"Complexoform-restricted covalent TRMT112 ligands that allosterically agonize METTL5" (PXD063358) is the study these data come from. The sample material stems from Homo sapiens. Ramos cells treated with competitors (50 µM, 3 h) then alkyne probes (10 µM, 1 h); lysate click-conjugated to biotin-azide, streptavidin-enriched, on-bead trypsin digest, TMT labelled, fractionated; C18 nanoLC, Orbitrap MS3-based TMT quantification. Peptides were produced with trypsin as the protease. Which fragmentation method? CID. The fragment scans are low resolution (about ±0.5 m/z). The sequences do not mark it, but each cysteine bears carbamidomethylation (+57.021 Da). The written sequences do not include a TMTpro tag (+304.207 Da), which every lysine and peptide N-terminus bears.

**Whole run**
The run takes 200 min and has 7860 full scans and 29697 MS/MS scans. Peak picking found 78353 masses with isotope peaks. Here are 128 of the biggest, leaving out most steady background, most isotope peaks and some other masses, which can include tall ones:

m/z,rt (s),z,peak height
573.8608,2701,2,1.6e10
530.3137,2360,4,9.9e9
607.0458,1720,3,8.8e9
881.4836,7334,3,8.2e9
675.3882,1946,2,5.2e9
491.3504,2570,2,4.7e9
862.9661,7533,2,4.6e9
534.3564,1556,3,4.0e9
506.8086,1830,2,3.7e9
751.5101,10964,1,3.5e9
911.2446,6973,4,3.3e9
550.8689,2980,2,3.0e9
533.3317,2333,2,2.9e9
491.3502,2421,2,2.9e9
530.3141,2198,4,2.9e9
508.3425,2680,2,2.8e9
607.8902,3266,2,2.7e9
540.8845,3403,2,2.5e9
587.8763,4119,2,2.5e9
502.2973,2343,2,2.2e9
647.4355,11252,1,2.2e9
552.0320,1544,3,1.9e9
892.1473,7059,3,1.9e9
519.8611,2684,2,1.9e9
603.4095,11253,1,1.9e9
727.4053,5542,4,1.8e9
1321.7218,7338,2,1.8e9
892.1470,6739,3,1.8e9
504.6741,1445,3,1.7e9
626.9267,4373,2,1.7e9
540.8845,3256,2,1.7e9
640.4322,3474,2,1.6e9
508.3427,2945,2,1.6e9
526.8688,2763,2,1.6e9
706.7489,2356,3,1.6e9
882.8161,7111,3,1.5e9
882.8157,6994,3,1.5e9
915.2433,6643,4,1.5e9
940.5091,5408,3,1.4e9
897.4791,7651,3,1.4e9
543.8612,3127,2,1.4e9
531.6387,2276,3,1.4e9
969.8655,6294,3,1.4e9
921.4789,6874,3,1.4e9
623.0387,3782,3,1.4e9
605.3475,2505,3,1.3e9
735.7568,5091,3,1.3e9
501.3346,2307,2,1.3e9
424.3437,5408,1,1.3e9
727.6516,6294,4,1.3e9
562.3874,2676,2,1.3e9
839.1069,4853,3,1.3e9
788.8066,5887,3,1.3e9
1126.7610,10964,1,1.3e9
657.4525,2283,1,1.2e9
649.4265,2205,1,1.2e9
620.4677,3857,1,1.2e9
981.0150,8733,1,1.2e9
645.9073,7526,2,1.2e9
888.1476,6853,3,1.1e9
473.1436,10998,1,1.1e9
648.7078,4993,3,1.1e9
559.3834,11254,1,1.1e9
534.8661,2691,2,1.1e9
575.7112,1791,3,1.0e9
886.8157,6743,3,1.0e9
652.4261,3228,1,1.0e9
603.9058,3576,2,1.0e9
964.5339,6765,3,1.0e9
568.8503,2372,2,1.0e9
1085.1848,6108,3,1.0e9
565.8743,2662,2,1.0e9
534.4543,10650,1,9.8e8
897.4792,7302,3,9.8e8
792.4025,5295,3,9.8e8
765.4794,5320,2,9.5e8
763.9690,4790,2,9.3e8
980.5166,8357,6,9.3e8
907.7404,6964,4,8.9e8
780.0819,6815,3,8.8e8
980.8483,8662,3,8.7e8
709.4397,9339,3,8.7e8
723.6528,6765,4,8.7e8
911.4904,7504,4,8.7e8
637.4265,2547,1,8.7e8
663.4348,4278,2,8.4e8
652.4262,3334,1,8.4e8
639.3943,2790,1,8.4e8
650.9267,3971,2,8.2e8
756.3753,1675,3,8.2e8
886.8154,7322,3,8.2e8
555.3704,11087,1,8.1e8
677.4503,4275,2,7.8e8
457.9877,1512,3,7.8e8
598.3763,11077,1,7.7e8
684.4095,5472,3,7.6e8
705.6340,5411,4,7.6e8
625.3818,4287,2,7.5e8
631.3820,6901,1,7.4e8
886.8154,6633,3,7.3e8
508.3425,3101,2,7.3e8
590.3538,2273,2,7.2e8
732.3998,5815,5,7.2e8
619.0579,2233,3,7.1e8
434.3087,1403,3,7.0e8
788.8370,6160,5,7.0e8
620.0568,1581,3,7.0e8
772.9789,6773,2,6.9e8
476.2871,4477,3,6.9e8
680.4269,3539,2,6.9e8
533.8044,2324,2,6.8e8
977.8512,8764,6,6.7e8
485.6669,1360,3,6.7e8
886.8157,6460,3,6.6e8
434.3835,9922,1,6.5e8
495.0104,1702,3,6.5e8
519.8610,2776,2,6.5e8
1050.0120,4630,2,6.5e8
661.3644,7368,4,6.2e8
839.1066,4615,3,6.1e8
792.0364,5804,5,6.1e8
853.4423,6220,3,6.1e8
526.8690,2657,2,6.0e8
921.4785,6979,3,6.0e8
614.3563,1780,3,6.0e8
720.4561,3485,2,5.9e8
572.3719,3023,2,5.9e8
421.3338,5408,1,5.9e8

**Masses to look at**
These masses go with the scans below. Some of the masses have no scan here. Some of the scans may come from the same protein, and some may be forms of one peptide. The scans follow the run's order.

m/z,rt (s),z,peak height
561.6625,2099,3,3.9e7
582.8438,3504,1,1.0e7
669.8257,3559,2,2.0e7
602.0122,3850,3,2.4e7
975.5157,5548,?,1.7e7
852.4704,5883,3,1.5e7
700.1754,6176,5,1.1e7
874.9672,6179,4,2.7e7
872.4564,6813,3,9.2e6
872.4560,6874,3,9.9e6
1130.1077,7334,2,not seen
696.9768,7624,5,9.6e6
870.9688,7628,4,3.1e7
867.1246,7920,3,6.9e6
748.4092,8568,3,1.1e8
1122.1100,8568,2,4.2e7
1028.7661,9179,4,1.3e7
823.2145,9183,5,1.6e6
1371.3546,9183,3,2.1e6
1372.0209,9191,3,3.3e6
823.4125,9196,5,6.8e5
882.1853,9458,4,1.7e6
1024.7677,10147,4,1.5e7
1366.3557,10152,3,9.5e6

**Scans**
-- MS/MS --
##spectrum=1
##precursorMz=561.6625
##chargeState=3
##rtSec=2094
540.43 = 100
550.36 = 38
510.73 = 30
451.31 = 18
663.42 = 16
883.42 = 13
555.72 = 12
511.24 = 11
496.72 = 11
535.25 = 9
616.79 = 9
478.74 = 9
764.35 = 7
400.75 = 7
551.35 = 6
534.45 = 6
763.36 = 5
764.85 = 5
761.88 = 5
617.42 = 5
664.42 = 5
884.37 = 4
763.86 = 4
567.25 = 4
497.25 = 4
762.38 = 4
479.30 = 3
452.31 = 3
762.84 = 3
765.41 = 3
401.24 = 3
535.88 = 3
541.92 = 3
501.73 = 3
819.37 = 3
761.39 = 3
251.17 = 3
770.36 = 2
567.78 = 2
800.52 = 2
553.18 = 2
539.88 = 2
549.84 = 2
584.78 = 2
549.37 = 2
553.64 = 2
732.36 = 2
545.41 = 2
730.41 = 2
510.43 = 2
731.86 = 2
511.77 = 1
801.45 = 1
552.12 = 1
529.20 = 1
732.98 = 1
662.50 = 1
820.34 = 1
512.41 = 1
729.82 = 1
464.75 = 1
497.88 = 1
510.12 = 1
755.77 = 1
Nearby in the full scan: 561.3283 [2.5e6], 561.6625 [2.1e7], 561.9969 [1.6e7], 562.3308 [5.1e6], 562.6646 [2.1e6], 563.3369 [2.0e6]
What each peak is: 451.31 is y1 +K, 550.36 is y2 +V, 663.42 is y3 +L, 800.52 is y4 +H, 479.30 is b2 +SS, 770.36 is b5 +M[Oxidation]SG, 883.42 is b6 +L, 510.73 is b7^2+ +H, 567.25 is b8^2+ +L, 616.79 is b9^2+ +V, 555.72 is p-H2O^3+, 452.31 is y1 M+1, 551.35 is y2 M+1, 664.42 is y3 M+1, 801.45 is y4 M+1, 884.37 is b6 M+1
Best candidate: SSM[Oxidation]SGLHLVK (very high)

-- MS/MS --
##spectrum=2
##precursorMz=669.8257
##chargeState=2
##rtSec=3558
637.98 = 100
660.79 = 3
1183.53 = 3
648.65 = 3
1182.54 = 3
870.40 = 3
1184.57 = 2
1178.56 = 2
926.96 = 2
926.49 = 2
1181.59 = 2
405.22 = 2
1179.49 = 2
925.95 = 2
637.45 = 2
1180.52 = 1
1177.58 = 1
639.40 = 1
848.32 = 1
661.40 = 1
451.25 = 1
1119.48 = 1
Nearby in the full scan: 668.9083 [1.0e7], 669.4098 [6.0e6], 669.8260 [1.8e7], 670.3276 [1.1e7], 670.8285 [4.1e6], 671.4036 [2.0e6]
What each peak is: 870.40 is b4, 660.79 is p-H2O^2+
Best candidate: WSYEM[Oxidation]FR (high)

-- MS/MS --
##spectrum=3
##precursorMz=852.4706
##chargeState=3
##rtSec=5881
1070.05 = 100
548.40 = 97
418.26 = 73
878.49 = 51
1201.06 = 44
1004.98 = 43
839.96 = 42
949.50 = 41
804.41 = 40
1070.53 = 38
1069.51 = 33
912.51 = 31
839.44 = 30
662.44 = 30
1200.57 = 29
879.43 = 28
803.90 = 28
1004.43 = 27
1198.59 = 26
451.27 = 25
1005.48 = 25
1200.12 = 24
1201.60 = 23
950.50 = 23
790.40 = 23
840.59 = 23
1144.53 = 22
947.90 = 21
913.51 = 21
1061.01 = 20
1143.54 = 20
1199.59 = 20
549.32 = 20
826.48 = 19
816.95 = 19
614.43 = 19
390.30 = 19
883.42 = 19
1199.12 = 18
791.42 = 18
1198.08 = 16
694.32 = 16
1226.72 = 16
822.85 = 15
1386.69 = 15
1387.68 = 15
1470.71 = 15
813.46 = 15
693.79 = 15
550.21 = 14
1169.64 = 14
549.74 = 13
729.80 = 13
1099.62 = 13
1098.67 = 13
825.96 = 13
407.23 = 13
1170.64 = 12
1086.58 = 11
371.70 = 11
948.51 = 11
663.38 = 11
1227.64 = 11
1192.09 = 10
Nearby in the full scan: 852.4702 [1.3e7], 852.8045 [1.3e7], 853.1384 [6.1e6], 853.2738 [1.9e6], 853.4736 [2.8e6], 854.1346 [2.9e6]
What each peak is: 451.27 is y1 +K, 548.40 is y2 +P, 662.44 is y3 +N, 791.42 is y4 +E, 878.49 is y5 +S, 949.50 is y6 +A, 1086.58 is y7 +H, 1143.54 is y8 +G, 1386.69 is y10 +GW, 694.32 is y10^2+, 822.85 is y12^2+ +WA, 1070.05 is y17^2+, 418.26 is b1 +I, 614.43 is b3 +PV, 813.46 is b5 +QA, 912.51 is b6 +V, 1098.67 is b7 +W, 1169.64 is b8 +A, 1226.72 is b9 +G, 804.41 is b12^2+ +WGH, 839.96 is b13^2+ +A, 883.42 is b14^2+ +S, 1004.98 is b16^2+ +EN, 390.30 is a1, 549.32 is y2 M+1, 663.38 is y3 M+1, 879.43 is y5 M+1, 913.51 is b6 M+1, 950.50 is y6 M+1, 1170.64 is b8 M+1, 1227.64 is b9 M+1, 1387.68 is y10 M+1
Best candidate: IPVQAVWAGWGHASENPK (very high)

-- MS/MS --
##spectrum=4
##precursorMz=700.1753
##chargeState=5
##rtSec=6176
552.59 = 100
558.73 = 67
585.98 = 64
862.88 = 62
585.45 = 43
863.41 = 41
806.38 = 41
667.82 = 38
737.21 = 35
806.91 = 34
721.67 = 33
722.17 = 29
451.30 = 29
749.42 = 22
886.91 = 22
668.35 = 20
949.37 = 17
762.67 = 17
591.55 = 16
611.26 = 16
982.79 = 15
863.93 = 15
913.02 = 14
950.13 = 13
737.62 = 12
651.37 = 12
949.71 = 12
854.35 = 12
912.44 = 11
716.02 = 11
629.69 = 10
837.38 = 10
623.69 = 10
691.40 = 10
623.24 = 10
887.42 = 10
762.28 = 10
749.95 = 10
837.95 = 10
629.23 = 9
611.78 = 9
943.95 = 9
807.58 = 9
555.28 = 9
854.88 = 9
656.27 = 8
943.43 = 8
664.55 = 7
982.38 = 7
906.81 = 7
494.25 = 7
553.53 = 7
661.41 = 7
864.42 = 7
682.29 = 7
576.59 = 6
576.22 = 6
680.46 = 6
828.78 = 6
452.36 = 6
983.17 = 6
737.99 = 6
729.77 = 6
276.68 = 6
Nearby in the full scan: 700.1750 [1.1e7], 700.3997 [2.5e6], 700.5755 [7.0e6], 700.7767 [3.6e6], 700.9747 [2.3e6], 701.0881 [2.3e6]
What each peak is: 451.30 is y1 +K, 552.59 is y2 +T, 276.68 is y2^2+, 651.37 is y3 +V, 494.25 is y6^2+ +HAQ, 667.82 is y9^2+ +IFS, 749.42 is y10^2+ +Y, 806.38 is y11^2+ +N, 862.88 is y12^2+ +L, 913.02 is y13^2+ +V, 680.46 is y15^3+ +NT, 555.28 is b4^2+, 656.27 is b6^2+ +SD, 837.38 is b9^2+ +M[Oxidation]NT, 886.91 is b10^2+ +V, 943.43 is b11^2+ +L, 949.71 is b19^3+, 982.79 is b20^3+ +V, 452.36 is y1 M+1, 553.53 is y2 M+1
Best candidate: EENKSDM[Oxidation]NTVLNYIFSHAQVTK (very high)

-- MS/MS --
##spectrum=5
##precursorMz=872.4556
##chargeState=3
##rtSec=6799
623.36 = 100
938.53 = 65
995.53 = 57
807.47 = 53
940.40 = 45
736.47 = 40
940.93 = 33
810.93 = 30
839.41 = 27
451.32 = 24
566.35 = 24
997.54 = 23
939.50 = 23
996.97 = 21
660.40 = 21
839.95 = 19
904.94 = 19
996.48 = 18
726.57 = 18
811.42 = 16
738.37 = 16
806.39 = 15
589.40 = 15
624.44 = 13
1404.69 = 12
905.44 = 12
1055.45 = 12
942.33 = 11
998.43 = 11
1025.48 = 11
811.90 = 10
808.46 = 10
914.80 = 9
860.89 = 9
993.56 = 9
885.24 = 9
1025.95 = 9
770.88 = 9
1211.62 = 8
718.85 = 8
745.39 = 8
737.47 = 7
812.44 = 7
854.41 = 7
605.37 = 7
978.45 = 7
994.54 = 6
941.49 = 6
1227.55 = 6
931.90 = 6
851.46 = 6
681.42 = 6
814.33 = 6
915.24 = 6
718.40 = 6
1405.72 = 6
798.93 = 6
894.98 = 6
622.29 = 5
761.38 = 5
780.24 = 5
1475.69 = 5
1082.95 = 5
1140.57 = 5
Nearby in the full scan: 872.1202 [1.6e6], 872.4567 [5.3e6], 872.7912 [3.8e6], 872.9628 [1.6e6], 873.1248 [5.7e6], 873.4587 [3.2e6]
What each peak is: 451.32 is y1 +K, 566.35 is y2 +D, 623.36 is y3 +G, 736.47 is y4 +L, 993.56 is y6 +WA, 1140.57 is y7 +M[Oxidation], 1211.62 is y8 +A, 810.93 is y12^2+, 839.41 is y13^2+ +G, 589.40 is b3 +NGI, 660.40 is b4 +A, 938.53 is b6 +FM, 995.53 is b7 +G, 1404.69 is b11, 1475.69 is b12 +A, 738.37 is b12^2+, 940.40 is b15^2+ +M[Oxidation]WA, 996.97 is b16^2+ +L, 1025.48 is b17^2+ +G, 1082.95 is b18^2+ +D, 605.37 is y3-H2O, 718.40 is y4-H2O, 807.47 is y5 or b5, 904.94 is y14^2+ or b14^2+, 624.44 is y3 M+1, 737.47 is y4 M+1, 939.50 is b6 M+1, 994.54 is y6 M+1, 996.48 is b7 M+1, 1405.72 is b11 M+1
Best candidate: NGIAFMGPPSQAM[Oxidation]WALGDK (very high)

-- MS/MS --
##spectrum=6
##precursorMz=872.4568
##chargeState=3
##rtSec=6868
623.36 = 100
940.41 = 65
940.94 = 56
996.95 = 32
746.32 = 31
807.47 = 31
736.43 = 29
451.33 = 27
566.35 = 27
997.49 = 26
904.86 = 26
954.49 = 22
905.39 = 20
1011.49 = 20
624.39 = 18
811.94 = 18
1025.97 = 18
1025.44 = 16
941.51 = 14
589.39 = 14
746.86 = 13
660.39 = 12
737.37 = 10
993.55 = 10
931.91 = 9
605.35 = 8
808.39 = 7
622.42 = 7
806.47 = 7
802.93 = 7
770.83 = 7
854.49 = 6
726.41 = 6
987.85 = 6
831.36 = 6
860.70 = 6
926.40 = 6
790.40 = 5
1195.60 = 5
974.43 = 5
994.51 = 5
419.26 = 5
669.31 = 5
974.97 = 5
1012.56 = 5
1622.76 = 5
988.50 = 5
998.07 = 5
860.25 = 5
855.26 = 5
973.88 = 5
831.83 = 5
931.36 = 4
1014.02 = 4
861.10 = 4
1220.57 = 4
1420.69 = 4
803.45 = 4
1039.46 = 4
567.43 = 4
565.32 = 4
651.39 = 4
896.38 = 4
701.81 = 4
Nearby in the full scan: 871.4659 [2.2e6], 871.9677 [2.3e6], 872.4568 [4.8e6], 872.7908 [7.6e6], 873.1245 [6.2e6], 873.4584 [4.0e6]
Same precursor as scan 5. A modification may sit on another residue here, which would move the fragments between the two sites. Recurring here: that scan's b15^2+, b16^2+, b17^2+, y1, y2, y3, y4 and y6.
What each peak is: 451.33 is y1 +K, 566.35 is y2 +D, 623.36 is y3 +G, 736.43 is y4 +L, 993.55 is y6 +WA, 1195.60 is y8 +AM, 831.36 is y13^2+, 1014.02 is y16^2+ +AFM[Oxidation], 419.26 is b1 +N, 589.39 is b3 +GI, 660.39 is b4 +A, 954.49 is b6 +FM[Oxidation], 1011.49 is b7 +G, 1420.69 is b11, 746.32 is b12^2+ +A, 1622.76 is b13 +M, 811.94 is b13^2+, 940.41 is b15^2+ +WA, 996.95 is b16^2+ +L, 1025.97 is b17^2+ +G, 605.35 is y3-H2O, 701.81 is b11-H2O^2+, 807.47 is y5 or b5, 904.86 is y14^2+ or b14^2+, 931.91 is b15-H2O^2+ or b15-NH3^2+, 567.43 is y2 M+1, 624.39 is y3 M+1, 737.37 is y4 M+1, 1012.56 is b7 M+1
Best candidate: NGIAFM[Oxidation]GPPSQAMWALGDK (very high)

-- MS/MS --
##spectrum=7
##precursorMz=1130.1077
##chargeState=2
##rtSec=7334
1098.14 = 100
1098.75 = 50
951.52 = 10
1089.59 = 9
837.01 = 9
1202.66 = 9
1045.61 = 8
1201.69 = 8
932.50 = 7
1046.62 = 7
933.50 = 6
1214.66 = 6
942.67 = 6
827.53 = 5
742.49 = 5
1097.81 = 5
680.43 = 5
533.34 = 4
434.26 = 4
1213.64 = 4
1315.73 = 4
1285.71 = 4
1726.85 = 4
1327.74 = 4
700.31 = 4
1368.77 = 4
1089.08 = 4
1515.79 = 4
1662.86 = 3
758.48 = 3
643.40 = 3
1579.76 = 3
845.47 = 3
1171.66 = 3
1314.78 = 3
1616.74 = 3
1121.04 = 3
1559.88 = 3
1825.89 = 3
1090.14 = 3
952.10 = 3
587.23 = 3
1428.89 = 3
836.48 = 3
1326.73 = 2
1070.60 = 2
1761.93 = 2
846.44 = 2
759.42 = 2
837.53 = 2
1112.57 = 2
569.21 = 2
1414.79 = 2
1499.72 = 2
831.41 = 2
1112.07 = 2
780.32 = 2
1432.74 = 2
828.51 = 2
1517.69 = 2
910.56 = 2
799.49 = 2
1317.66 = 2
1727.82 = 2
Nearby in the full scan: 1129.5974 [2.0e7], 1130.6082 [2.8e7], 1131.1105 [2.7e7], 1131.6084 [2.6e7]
What each peak is: 643.40 is y5, 742.49 is y6 +V, 942.67 is y8 +SI, 1285.71 is y11 +NTQ, 1432.74 is y12 +M[Oxidation], 1579.76 is y13 +F, 1825.89 is y15 +VF, 434.26 is b1 +E, 533.34 is b2 +V, 680.43 is b3 +F, 827.53 is b4 +F, 1317.66 is b8, 1517.69 is b10 +SI, 1616.74 is b11 +V, 1414.79 is y12-H2O, 1499.72 is b10-H2O, 799.49 is a4, 828.51 is b4 M+1
Best candidate: EVFFM[Oxidation]NTQSIVQLVQR (high)

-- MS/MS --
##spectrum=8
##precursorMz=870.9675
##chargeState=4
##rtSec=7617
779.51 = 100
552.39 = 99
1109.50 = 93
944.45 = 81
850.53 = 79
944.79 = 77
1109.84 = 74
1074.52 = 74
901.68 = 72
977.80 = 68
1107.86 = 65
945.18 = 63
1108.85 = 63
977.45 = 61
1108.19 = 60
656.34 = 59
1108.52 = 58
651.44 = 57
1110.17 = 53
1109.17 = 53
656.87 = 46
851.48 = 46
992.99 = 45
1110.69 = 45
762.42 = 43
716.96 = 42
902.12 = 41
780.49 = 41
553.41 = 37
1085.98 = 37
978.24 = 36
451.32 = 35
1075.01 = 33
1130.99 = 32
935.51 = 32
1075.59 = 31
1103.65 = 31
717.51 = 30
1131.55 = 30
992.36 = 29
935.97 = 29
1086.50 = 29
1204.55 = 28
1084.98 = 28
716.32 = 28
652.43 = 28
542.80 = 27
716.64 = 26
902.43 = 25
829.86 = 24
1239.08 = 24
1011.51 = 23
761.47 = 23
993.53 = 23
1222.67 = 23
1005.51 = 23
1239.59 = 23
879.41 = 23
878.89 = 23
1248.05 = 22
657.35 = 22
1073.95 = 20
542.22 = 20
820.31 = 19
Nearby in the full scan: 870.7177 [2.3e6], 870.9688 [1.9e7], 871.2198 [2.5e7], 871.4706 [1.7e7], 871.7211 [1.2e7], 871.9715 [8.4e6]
Compared with scan 4, the neutral mass is about 16.00 Da lighter. The peaks in common include that scan's b6^2+, y1, y2 and y3. Shifted by that mass, divided by the ion's charge: that scan's b9^2+ to 829.86, b11^2+ to 935.51, b19^3+ to 944.45, b20^3+ to 977.45.
What each peak is: 451.32 is y1 +K, 552.39 is y2 +T, 651.44 is y3 +V, 779.51 is y4 +Q, 850.53 is y5 +A, 1085.98 is y16^2+, 1109.84 is b4, 656.34 is b6^2+ +SD, 829.86 is b9^2+ +MNT, 879.41 is b10^2+ +V, 935.51 is b11^2+ +L, 992.99 is b12^2+ +N, 1073.95 is b13^2+ +Y, 1130.99 is b14^2+ +I, 1248.05 is b16^2+ +FS, 901.68 is b18^3+ +HA, 944.45 is b19^3+ +Q, 977.45 is b20^3+ +V, 761.47 is y4-H2O, 1204.55 is b15^2+ or y8-NH3, 553.41 is y2 M+1, 652.43 is y3 M+1, 780.49 is y4 M+1, 851.48 is y5 M+1
Best candidate: EENKSDMNTVLNYIFSHAQVTK (very high)

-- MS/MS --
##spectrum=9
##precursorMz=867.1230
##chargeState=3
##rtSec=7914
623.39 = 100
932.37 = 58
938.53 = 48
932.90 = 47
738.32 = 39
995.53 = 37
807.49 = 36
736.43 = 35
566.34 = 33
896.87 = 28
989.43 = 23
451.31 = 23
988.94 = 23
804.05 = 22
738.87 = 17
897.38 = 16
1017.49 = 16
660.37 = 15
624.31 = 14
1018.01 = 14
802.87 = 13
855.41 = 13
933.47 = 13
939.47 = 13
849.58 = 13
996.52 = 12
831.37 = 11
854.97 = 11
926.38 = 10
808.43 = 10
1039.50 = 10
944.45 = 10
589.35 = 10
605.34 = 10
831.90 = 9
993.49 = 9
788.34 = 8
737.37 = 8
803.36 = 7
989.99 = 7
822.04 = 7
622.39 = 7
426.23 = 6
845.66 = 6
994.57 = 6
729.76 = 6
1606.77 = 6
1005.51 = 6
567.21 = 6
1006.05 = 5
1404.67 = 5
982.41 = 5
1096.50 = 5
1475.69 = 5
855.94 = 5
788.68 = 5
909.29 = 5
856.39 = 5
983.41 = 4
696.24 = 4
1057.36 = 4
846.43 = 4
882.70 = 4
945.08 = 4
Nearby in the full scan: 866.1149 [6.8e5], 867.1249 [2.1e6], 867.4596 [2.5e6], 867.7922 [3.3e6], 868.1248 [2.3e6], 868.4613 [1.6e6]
Relative to scan 5, the neutral mass is about 16.00 Da lighter. The peaks in common include that scan's b11, b12, b12^2+, y1, y2, y3, y4 and y6. Shifted by that mass, divided by the ion's charge: that scan's b15^2+ to 932.37, b16^2+ to 989.43, b17^2+ to 1017.49, y12^2+ to 802.87, y13^2+ to 831.37.
What each peak is: 451.31 is y1 +K, 566.34 is y2 +D, 623.39 is y3 +G, 736.43 is y4 +L, 993.49 is y6 +WA, 802.87 is y12^2+, 831.37 is y13^2+ +G, 1006.05 is y16^2+ +AFM, 589.35 is b3 +NGI, 660.37 is b4 +A, 938.53 is b6 +FM, 995.53 is b7 +G, 1404.67 is b11, 1475.69 is b12 +A, 738.32 is b12^2+, 1606.77 is b13 +M, 804.05 is b13^2+, 932.37 is b15^2+ +WA, 989.43 is b16^2+ +L, 1017.49 is b17^2+ +G, 605.34 is y3-H2O, 807.49 is y5 or b5, 896.87 is y14^2+ or b14^2+, 567.21 is y2 M+1, 624.31 is y3 M+1, 737.37 is y4 M+1, 939.47 is b6 M+1, 994.57 is y6 M+1, 996.52 is b7 M+1
Best candidate: NGIAFMGPPSQAMWALGDK (very high)

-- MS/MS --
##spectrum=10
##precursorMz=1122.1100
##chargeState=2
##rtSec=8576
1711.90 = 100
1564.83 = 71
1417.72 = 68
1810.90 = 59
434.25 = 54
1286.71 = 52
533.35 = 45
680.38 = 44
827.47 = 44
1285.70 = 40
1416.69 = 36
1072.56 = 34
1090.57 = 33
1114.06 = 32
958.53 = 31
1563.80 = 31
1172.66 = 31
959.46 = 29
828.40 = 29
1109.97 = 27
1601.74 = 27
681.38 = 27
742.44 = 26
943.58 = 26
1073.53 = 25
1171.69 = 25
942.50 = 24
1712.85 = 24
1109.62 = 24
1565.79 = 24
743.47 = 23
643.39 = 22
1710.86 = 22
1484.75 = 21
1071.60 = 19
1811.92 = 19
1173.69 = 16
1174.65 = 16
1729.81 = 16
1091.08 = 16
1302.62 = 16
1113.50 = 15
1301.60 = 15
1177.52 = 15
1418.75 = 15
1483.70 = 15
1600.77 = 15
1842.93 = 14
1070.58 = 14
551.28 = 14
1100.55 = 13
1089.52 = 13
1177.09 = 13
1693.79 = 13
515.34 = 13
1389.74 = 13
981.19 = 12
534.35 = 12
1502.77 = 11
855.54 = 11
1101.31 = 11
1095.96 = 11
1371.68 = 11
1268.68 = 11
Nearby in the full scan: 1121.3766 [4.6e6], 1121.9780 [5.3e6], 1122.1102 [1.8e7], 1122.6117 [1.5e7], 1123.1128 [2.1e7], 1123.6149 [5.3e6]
Relative to scan 7, this peptide measures about 16.00 Da lighter. Recurring here: scan 7's b1, b2, b3, b4, y5, y6, y8 and y11. Shifted by that mass: scan 7's b8 to 1301.60, b11 to 1600.77, y12 to 1416.69, y13 to 1563.80.
What each peak is: 643.39 is y5, 742.44 is y6 +V, 855.54 is y7 +I, 942.50 is y8 +S, 1070.58 is y9 +Q, 1171.69 is y10 +T, 1285.70 is y11 +N, 1416.69 is y12 +M, 1563.80 is y13 +F, 1710.86 is y14 +F, 434.25 is b1 +E, 533.35 is b2 +V, 680.38 is b3 +F, 827.47 is b4 +F, 958.53 is b5 +M, 1072.56 is b6 +N, 1301.60 is b8 +TQ, 1600.77 is b11 +SIV, 1268.68 is y11-NH3, 1371.68 is b9-NH3, 1483.70 is b10-H2O, 1484.75 is b10-NH3, 1711.90 is b12-NH3, 515.34 is y4 or b2-H2O, 1114.06 is p-NH3^2+, 534.35 is b2 M+1, 828.40 is b4 M+1, 1073.53 is b6 M+1, 1302.62 is b8 M+1, 1712.85 is b12-NH3 M+1
Best candidate: EVFFMNTQSIVQLVQR (very high)

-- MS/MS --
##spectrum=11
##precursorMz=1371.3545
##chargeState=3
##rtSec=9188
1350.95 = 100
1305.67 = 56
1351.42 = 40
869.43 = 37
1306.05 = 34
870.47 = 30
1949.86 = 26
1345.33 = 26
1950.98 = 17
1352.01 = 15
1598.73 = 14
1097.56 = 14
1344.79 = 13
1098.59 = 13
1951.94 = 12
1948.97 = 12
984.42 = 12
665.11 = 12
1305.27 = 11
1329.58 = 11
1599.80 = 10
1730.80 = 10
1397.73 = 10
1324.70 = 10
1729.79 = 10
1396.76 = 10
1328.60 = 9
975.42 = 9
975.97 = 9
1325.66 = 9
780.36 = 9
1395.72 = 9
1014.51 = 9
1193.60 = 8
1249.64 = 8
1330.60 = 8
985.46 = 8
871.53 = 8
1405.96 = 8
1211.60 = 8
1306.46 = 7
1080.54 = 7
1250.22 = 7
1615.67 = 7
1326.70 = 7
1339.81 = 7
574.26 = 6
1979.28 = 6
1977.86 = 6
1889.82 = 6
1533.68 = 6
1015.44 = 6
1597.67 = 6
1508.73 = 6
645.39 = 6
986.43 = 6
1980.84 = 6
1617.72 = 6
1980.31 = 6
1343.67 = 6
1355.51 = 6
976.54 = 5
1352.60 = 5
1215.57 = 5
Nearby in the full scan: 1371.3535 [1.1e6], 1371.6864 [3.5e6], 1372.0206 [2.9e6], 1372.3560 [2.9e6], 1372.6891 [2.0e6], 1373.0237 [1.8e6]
What each peak is: 574.26 is y5, 645.39 is y6 +A, 869.43 is y8 +SH, 984.42 is y9 +D, 1097.56 is y10 +L, 1324.70 is y12 +NI, 1395.72 is y13 +A, 1508.73 is y14 +I, 1948.97 is y18, 975.42 is y18^2+, 780.36 is b4, 1014.51 is b6 +YA, 1215.57 is b8 +SN, 1328.60 is b9 +I, 1615.67 is b12 +TSV, 1080.54 is y10-NH3, 1193.60 is y11-NH3, 1597.67 is b12-H2O, 1598.73 is b12-NH3, 985.46 is y9 M+1, 1015.44 is b6 M+1, 1325.66 is y12 M+1, 1396.76 is y13 M+1, 1599.80 is b12-NH3 M+1
Best candidate: EM[Oxidation]AQYASNITSVLCQFPSQQIANILDSHAATLNR (high)

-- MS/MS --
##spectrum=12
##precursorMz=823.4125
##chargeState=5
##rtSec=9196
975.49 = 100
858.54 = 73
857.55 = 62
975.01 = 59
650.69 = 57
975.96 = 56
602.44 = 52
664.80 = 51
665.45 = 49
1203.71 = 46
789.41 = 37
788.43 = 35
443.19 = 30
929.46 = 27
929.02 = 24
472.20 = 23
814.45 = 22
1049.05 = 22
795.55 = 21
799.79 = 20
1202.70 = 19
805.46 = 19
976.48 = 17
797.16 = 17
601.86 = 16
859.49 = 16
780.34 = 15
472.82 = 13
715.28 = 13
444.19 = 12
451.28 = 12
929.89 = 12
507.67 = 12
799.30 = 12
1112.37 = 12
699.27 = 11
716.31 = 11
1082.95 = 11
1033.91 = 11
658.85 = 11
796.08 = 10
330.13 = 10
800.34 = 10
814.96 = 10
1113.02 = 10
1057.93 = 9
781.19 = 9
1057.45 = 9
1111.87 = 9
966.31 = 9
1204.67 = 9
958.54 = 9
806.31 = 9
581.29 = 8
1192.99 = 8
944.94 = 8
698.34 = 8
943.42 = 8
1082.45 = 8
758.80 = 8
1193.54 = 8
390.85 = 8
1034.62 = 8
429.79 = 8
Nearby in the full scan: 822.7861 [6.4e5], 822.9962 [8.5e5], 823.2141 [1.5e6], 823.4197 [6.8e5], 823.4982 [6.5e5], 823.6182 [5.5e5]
What each peak is: 975.49 is y18^2+, 650.69 is y18^3+, 1049.05 is y19^2+ +F, 1113.02 is y20^2+ +Q, 1192.99 is y21^2+ +C, 929.46 is y25^3+, 581.29 is b2 +EM[Oxidation], 780.34 is b4 +AQ, 943.42 is b5 +Y, 781.19 is b4 M+1
Best candidate: EM[Oxidation]AQYASNITSVLCQFPSQQ[Deamidated]IANILDSHAATLNR (very low) / EM[Oxidation]AQYASNITSVLCQFPSQQIAN[Deamidated]ILDSHAATLNR (very low) / EM[Oxidation]AQYASNITSVLCQFPSQ[Deamidated]QIANILDSHAATLNR (very low) / EM[Oxidation]AQYASNITSVLCQFPSQQIANILDSHAATLN[Deamidated]R (very low)

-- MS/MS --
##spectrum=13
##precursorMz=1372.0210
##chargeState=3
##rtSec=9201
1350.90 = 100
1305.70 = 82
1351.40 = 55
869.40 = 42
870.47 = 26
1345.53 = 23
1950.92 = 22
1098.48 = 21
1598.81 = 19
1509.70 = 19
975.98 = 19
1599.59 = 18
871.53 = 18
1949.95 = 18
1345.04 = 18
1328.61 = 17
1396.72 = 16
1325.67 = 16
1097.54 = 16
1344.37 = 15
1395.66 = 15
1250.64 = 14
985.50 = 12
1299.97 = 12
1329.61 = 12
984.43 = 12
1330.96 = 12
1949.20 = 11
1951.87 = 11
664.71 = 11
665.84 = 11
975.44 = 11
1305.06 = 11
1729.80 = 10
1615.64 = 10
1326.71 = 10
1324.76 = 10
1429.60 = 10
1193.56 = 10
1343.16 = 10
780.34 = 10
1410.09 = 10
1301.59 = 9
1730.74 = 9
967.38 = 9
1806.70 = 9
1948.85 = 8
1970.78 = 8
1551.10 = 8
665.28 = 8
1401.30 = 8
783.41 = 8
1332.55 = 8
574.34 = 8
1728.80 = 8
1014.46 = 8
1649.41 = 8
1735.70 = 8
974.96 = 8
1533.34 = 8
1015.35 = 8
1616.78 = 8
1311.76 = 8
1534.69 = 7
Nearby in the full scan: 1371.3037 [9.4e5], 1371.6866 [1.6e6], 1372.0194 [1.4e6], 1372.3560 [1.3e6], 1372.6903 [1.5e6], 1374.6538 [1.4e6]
What each peak is: 574.34 is y5, 869.40 is y8 +SHA, 984.43 is y9 +D, 1097.54 is y10 +L, 1324.76 is y12 +NI, 1395.66 is y13 +A, 1949.20 is y18, 975.44 is y18^2+, 780.34 is b4, 1014.46 is b6 +YA, 1328.61 is b9 +SNI, 1429.60 is b10 +T, 1615.64 is b12 +SV, 1728.80 is b13 +L, 967.38 is y9-NH3, 1193.56 is y11-NH3, 1311.76 is b9-NH3, 1598.81 is b12-NH3, 870.47 is y8 M+1, 1329.61 is b9 M+1, 1616.78 is b12 M+1, 1729.80 is b13 M+1
Best candidate: EM[Oxidation]AQYASNITSVLCQFPSQQIANILDSHAATLNR selected as M+2 (high)

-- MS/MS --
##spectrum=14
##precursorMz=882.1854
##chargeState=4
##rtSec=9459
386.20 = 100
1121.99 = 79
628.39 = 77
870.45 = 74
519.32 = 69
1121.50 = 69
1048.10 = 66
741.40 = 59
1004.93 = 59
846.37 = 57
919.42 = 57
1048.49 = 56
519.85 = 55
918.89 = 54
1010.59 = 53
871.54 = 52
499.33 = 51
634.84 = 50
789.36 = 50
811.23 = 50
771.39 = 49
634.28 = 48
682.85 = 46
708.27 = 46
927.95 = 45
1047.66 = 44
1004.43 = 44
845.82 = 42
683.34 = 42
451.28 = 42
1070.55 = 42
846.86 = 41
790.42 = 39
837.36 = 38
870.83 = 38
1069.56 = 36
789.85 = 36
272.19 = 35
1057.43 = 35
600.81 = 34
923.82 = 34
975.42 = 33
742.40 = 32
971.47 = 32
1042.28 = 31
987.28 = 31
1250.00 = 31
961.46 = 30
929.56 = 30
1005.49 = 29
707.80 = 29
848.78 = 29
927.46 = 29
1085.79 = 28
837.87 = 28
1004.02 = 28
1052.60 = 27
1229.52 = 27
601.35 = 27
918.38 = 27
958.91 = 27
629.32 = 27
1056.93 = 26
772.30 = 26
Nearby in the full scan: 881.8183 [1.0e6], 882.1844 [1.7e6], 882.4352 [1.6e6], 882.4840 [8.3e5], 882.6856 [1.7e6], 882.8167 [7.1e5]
What each peak is: 272.19 is y2 +PR, 386.20 is y3 +N, 499.33 is y4 +L, 628.39 is y5 +E, 741.40 is y6 +L, 837.36 is y14^2+, 918.89 is y15^2+ +Y, 975.42 is y16^2+ +L, 1056.93 is y17^2+ +Y, 1250.00 is y21^2+, 771.39 is b4, 870.45 is b5 +V, 707.80 is b11^2+, 927.95 is b14^2+ +YLY, 971.47 is b15^2+ +S, 929.56 is a6, 1121.50 is y18^2+ or b18^2+, 1229.52 is b20-H2O^2+ or b20-NH3^2+, 629.32 is y5 M+1, 742.40 is y6 M+1, 772.30 is b4 M+1
Best candidate: M[Oxidation]VGYVSAGTVEYLYSQDGSFYFLELNPR (very high)

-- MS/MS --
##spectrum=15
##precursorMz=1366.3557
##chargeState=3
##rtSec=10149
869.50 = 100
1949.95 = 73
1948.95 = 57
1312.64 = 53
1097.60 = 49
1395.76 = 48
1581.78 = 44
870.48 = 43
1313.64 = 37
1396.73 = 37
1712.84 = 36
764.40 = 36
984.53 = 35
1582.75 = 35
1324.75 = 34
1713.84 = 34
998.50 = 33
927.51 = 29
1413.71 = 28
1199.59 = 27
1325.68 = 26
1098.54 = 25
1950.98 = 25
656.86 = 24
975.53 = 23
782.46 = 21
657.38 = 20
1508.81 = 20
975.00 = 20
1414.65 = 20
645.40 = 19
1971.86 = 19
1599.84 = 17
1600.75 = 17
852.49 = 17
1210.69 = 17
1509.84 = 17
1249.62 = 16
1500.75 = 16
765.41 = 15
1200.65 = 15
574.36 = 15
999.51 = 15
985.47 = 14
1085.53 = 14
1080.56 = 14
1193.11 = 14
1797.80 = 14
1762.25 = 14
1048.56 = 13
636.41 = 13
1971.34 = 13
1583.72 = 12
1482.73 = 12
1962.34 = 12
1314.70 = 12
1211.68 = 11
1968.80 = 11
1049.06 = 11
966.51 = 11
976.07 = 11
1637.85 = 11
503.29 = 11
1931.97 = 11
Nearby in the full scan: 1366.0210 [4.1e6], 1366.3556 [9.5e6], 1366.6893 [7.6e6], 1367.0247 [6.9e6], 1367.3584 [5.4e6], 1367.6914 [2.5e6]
What each peak is: 503.29 is y4, 574.36 is y5 +A, 645.40 is y6 +A, 782.46 is y7 +H, 869.50 is y8 +S, 984.53 is y9 +D, 1097.60 is y10 +L, 1210.69 is y11 +I, 1325.68 is y12 +N[Deamidated], 1396.73 is y13 +A, 1509.84 is y14 +I, 1637.85 is y15 +Q, 975.53 is y18^2+ +PSQ, 1049.06 is y19^2+ +F, 1193.11 is y21^2+ +CQ, 1249.62 is y22^2+ +L, 636.41 is b3 +EMA, 764.40 is b4 +Q, 927.51 is b5 +Y, 998.50 is b6 +A, 1085.53 is b7 +S, 1199.59 is b8 +N, 1312.64 is b9 +I, 656.86 is b9^2+, 1413.71 is b10 +T, 1500.75 is b11 +S, 1599.84 is b12 +V, 1712.84 is b13 +L, 1762.25 is b29^2+, 1797.80 is b30^2+ +A, 1962.34 is b33^2+ +TLN, 852.49 is y8-NH3, 1080.56 is y10-NH3, 1931.97 is y18-H2O, 1395.76 is b10-H2O, 1482.73 is b11-H2O, 1581.78 is b12-H2O, 966.51 is y9-H2O or y18-H2O^2+, 870.48 is y8 M+1, 985.47 is y9 M+1, 999.51 is b6 M+1, 1098.54 is y10 M+1, 1200.65 is b8 M+1, 1211.68 is y11 M+1, 1313.64 is b9 M+1, 1414.65 is b10 M+1, 1582.75 is b12-H2O M+1, 1600.75 is b12 M+1, 1713.84 is b13 M+1
Best candidate: EMAQYASNITSVLCQFPSQQIAN[Deamidated]ILDSHAATLNR (low) / EMAQYASNITSVLCQFPSQQIANILDSHAATLNR selected as M+1 (very low) / EMAQYASNITSVLCQFPSQQ[Deamidated]IANILDSHAATLNR (very low)

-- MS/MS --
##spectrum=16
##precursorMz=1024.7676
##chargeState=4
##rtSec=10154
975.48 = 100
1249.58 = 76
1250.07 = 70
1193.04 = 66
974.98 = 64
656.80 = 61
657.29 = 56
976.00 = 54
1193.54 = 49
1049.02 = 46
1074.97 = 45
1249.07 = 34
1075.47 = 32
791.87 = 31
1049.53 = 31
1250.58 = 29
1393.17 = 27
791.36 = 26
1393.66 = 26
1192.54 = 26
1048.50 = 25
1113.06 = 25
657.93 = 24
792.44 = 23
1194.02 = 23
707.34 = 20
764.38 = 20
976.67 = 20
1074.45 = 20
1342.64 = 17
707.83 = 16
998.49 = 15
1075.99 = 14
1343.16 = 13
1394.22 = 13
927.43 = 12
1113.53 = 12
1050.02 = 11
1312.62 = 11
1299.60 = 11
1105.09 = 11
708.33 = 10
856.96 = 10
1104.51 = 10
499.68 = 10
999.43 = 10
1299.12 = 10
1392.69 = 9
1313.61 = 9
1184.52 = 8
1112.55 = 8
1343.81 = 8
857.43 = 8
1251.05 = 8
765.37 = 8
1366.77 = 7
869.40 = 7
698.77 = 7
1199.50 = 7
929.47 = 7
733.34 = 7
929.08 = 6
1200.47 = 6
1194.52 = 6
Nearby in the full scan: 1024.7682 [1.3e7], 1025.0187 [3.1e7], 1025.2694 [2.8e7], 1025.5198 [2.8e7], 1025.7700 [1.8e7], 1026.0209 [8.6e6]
Relative to scan 11, the neutral mass is about 16.00 Da lighter. The peaks in common include that scan's y8 and y18^2+. Moved by the same mass: that scan's b4 to 764.38, b6 to 998.49, b8 to 1199.50, b9 to 1312.62.
What each peak is: 869.40 is y8, 975.48 is y18^2+, 1049.02 is y19^2+ +F, 1113.06 is y20^2+ +Q, 1193.04 is y21^2+ +C, 1249.58 is y22^2+ +L, 1299.12 is y23^2+ +V, 1393.17 is y25^2+ +TS, 929.08 is y25^3+, 764.38 is b4, 927.43 is b5 +Y, 998.49 is b6 +A, 1199.50 is b8 +SN, 1312.62 is b9 +I, 999.43 is b6 M+1, 1200.47 is b8 M+1, 1313.61 is b9 M+1
Best candidate: EMAQYASNITSVLCQFPSQQIANILDSHAATLNR (high)

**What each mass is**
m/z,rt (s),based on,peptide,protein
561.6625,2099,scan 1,SSM[Oxidation]SGLHLVK,ACACA
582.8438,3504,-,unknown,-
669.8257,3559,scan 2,WSYEM[Oxidation]FR,ACACA
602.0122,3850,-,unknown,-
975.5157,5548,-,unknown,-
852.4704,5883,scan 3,IPVQAVWAGWGHASENPK,ACACA (or a close relative)
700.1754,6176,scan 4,EENKSDM[Oxidation]NTVLNYIFSHAQVTK,ACACA
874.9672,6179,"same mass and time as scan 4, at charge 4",EENKSDM[Oxidation]NTVLNYIFSHAQVTK,ACACA
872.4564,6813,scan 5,NGIAFMGPPSQAM[Oxidation]WALGDK,ACACA
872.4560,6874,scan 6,NGIAFM[Oxidation]GPPSQAMWALGDK,ACACA
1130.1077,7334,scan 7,EVFFM[Oxidation]NTQSIVQLVQR,ACACA
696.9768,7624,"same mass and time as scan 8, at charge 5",EENKSDMNTVLNYIFSHAQVTK,ACACA
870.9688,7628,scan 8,EENKSDMNTVLNYIFSHAQVTK,ACACA
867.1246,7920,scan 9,NGIAFMGPPSQAMWALGDK,ACACA
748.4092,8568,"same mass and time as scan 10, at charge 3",EVFFMNTQSIVQLVQR,ACACA
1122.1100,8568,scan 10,EVFFMNTQSIVQLVQR,ACACA
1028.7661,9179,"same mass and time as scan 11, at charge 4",EM[Oxidation]AQYASNITSVLCQFPSQQIANILDSHAATLNR,ACACA
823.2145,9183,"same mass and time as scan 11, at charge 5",EM[Oxidation]AQYASNITSVLCQFPSQQIANILDSHAATLNR,ACACA
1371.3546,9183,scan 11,EM[Oxidation]AQYASNITSVLCQFPSQQIANILDSHAATLNR,ACACA
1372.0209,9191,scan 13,EM[Oxidation]AQYASNITSVLCQFPSQQIANILDSHAATLNR selected as M+2,ACACA
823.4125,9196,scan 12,EM[Oxidation]AQYASNITSVLCQFPSQQ[Deamidated]IANILDSHAATLNR (only a guess),"ACACA, if the peptide is right"
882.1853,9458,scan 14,M[Oxidation]VGYVSAGTVEYLYSQDGSFYFLELNPR,ACACA
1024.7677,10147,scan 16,EMAQYASNITSVLCQFPSQQIANILDSHAATLNR,ACACA
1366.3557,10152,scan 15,EMAQYASNITSVLCQFPSQQIAN[Deamidated]ILDSHAATLNR (only a guess),"ACACA, if the peptide is right"

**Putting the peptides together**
- Scans 1, 2, 3, 4, 5, 6, 7, 8, 9, 10, 11, 13, 14 and 16: 8 peptides of Acetyl-CoA carboxylase 1 (ACACA, Q13085). These scans cover residues 77-86, 140-146, 200-217, 225-243, 414-441, 921-954, 959-974 and 1015-1036 of its 2346 residues. 1 of the peptides could also come from a close relative. Scans 12 and 15 may belong here too.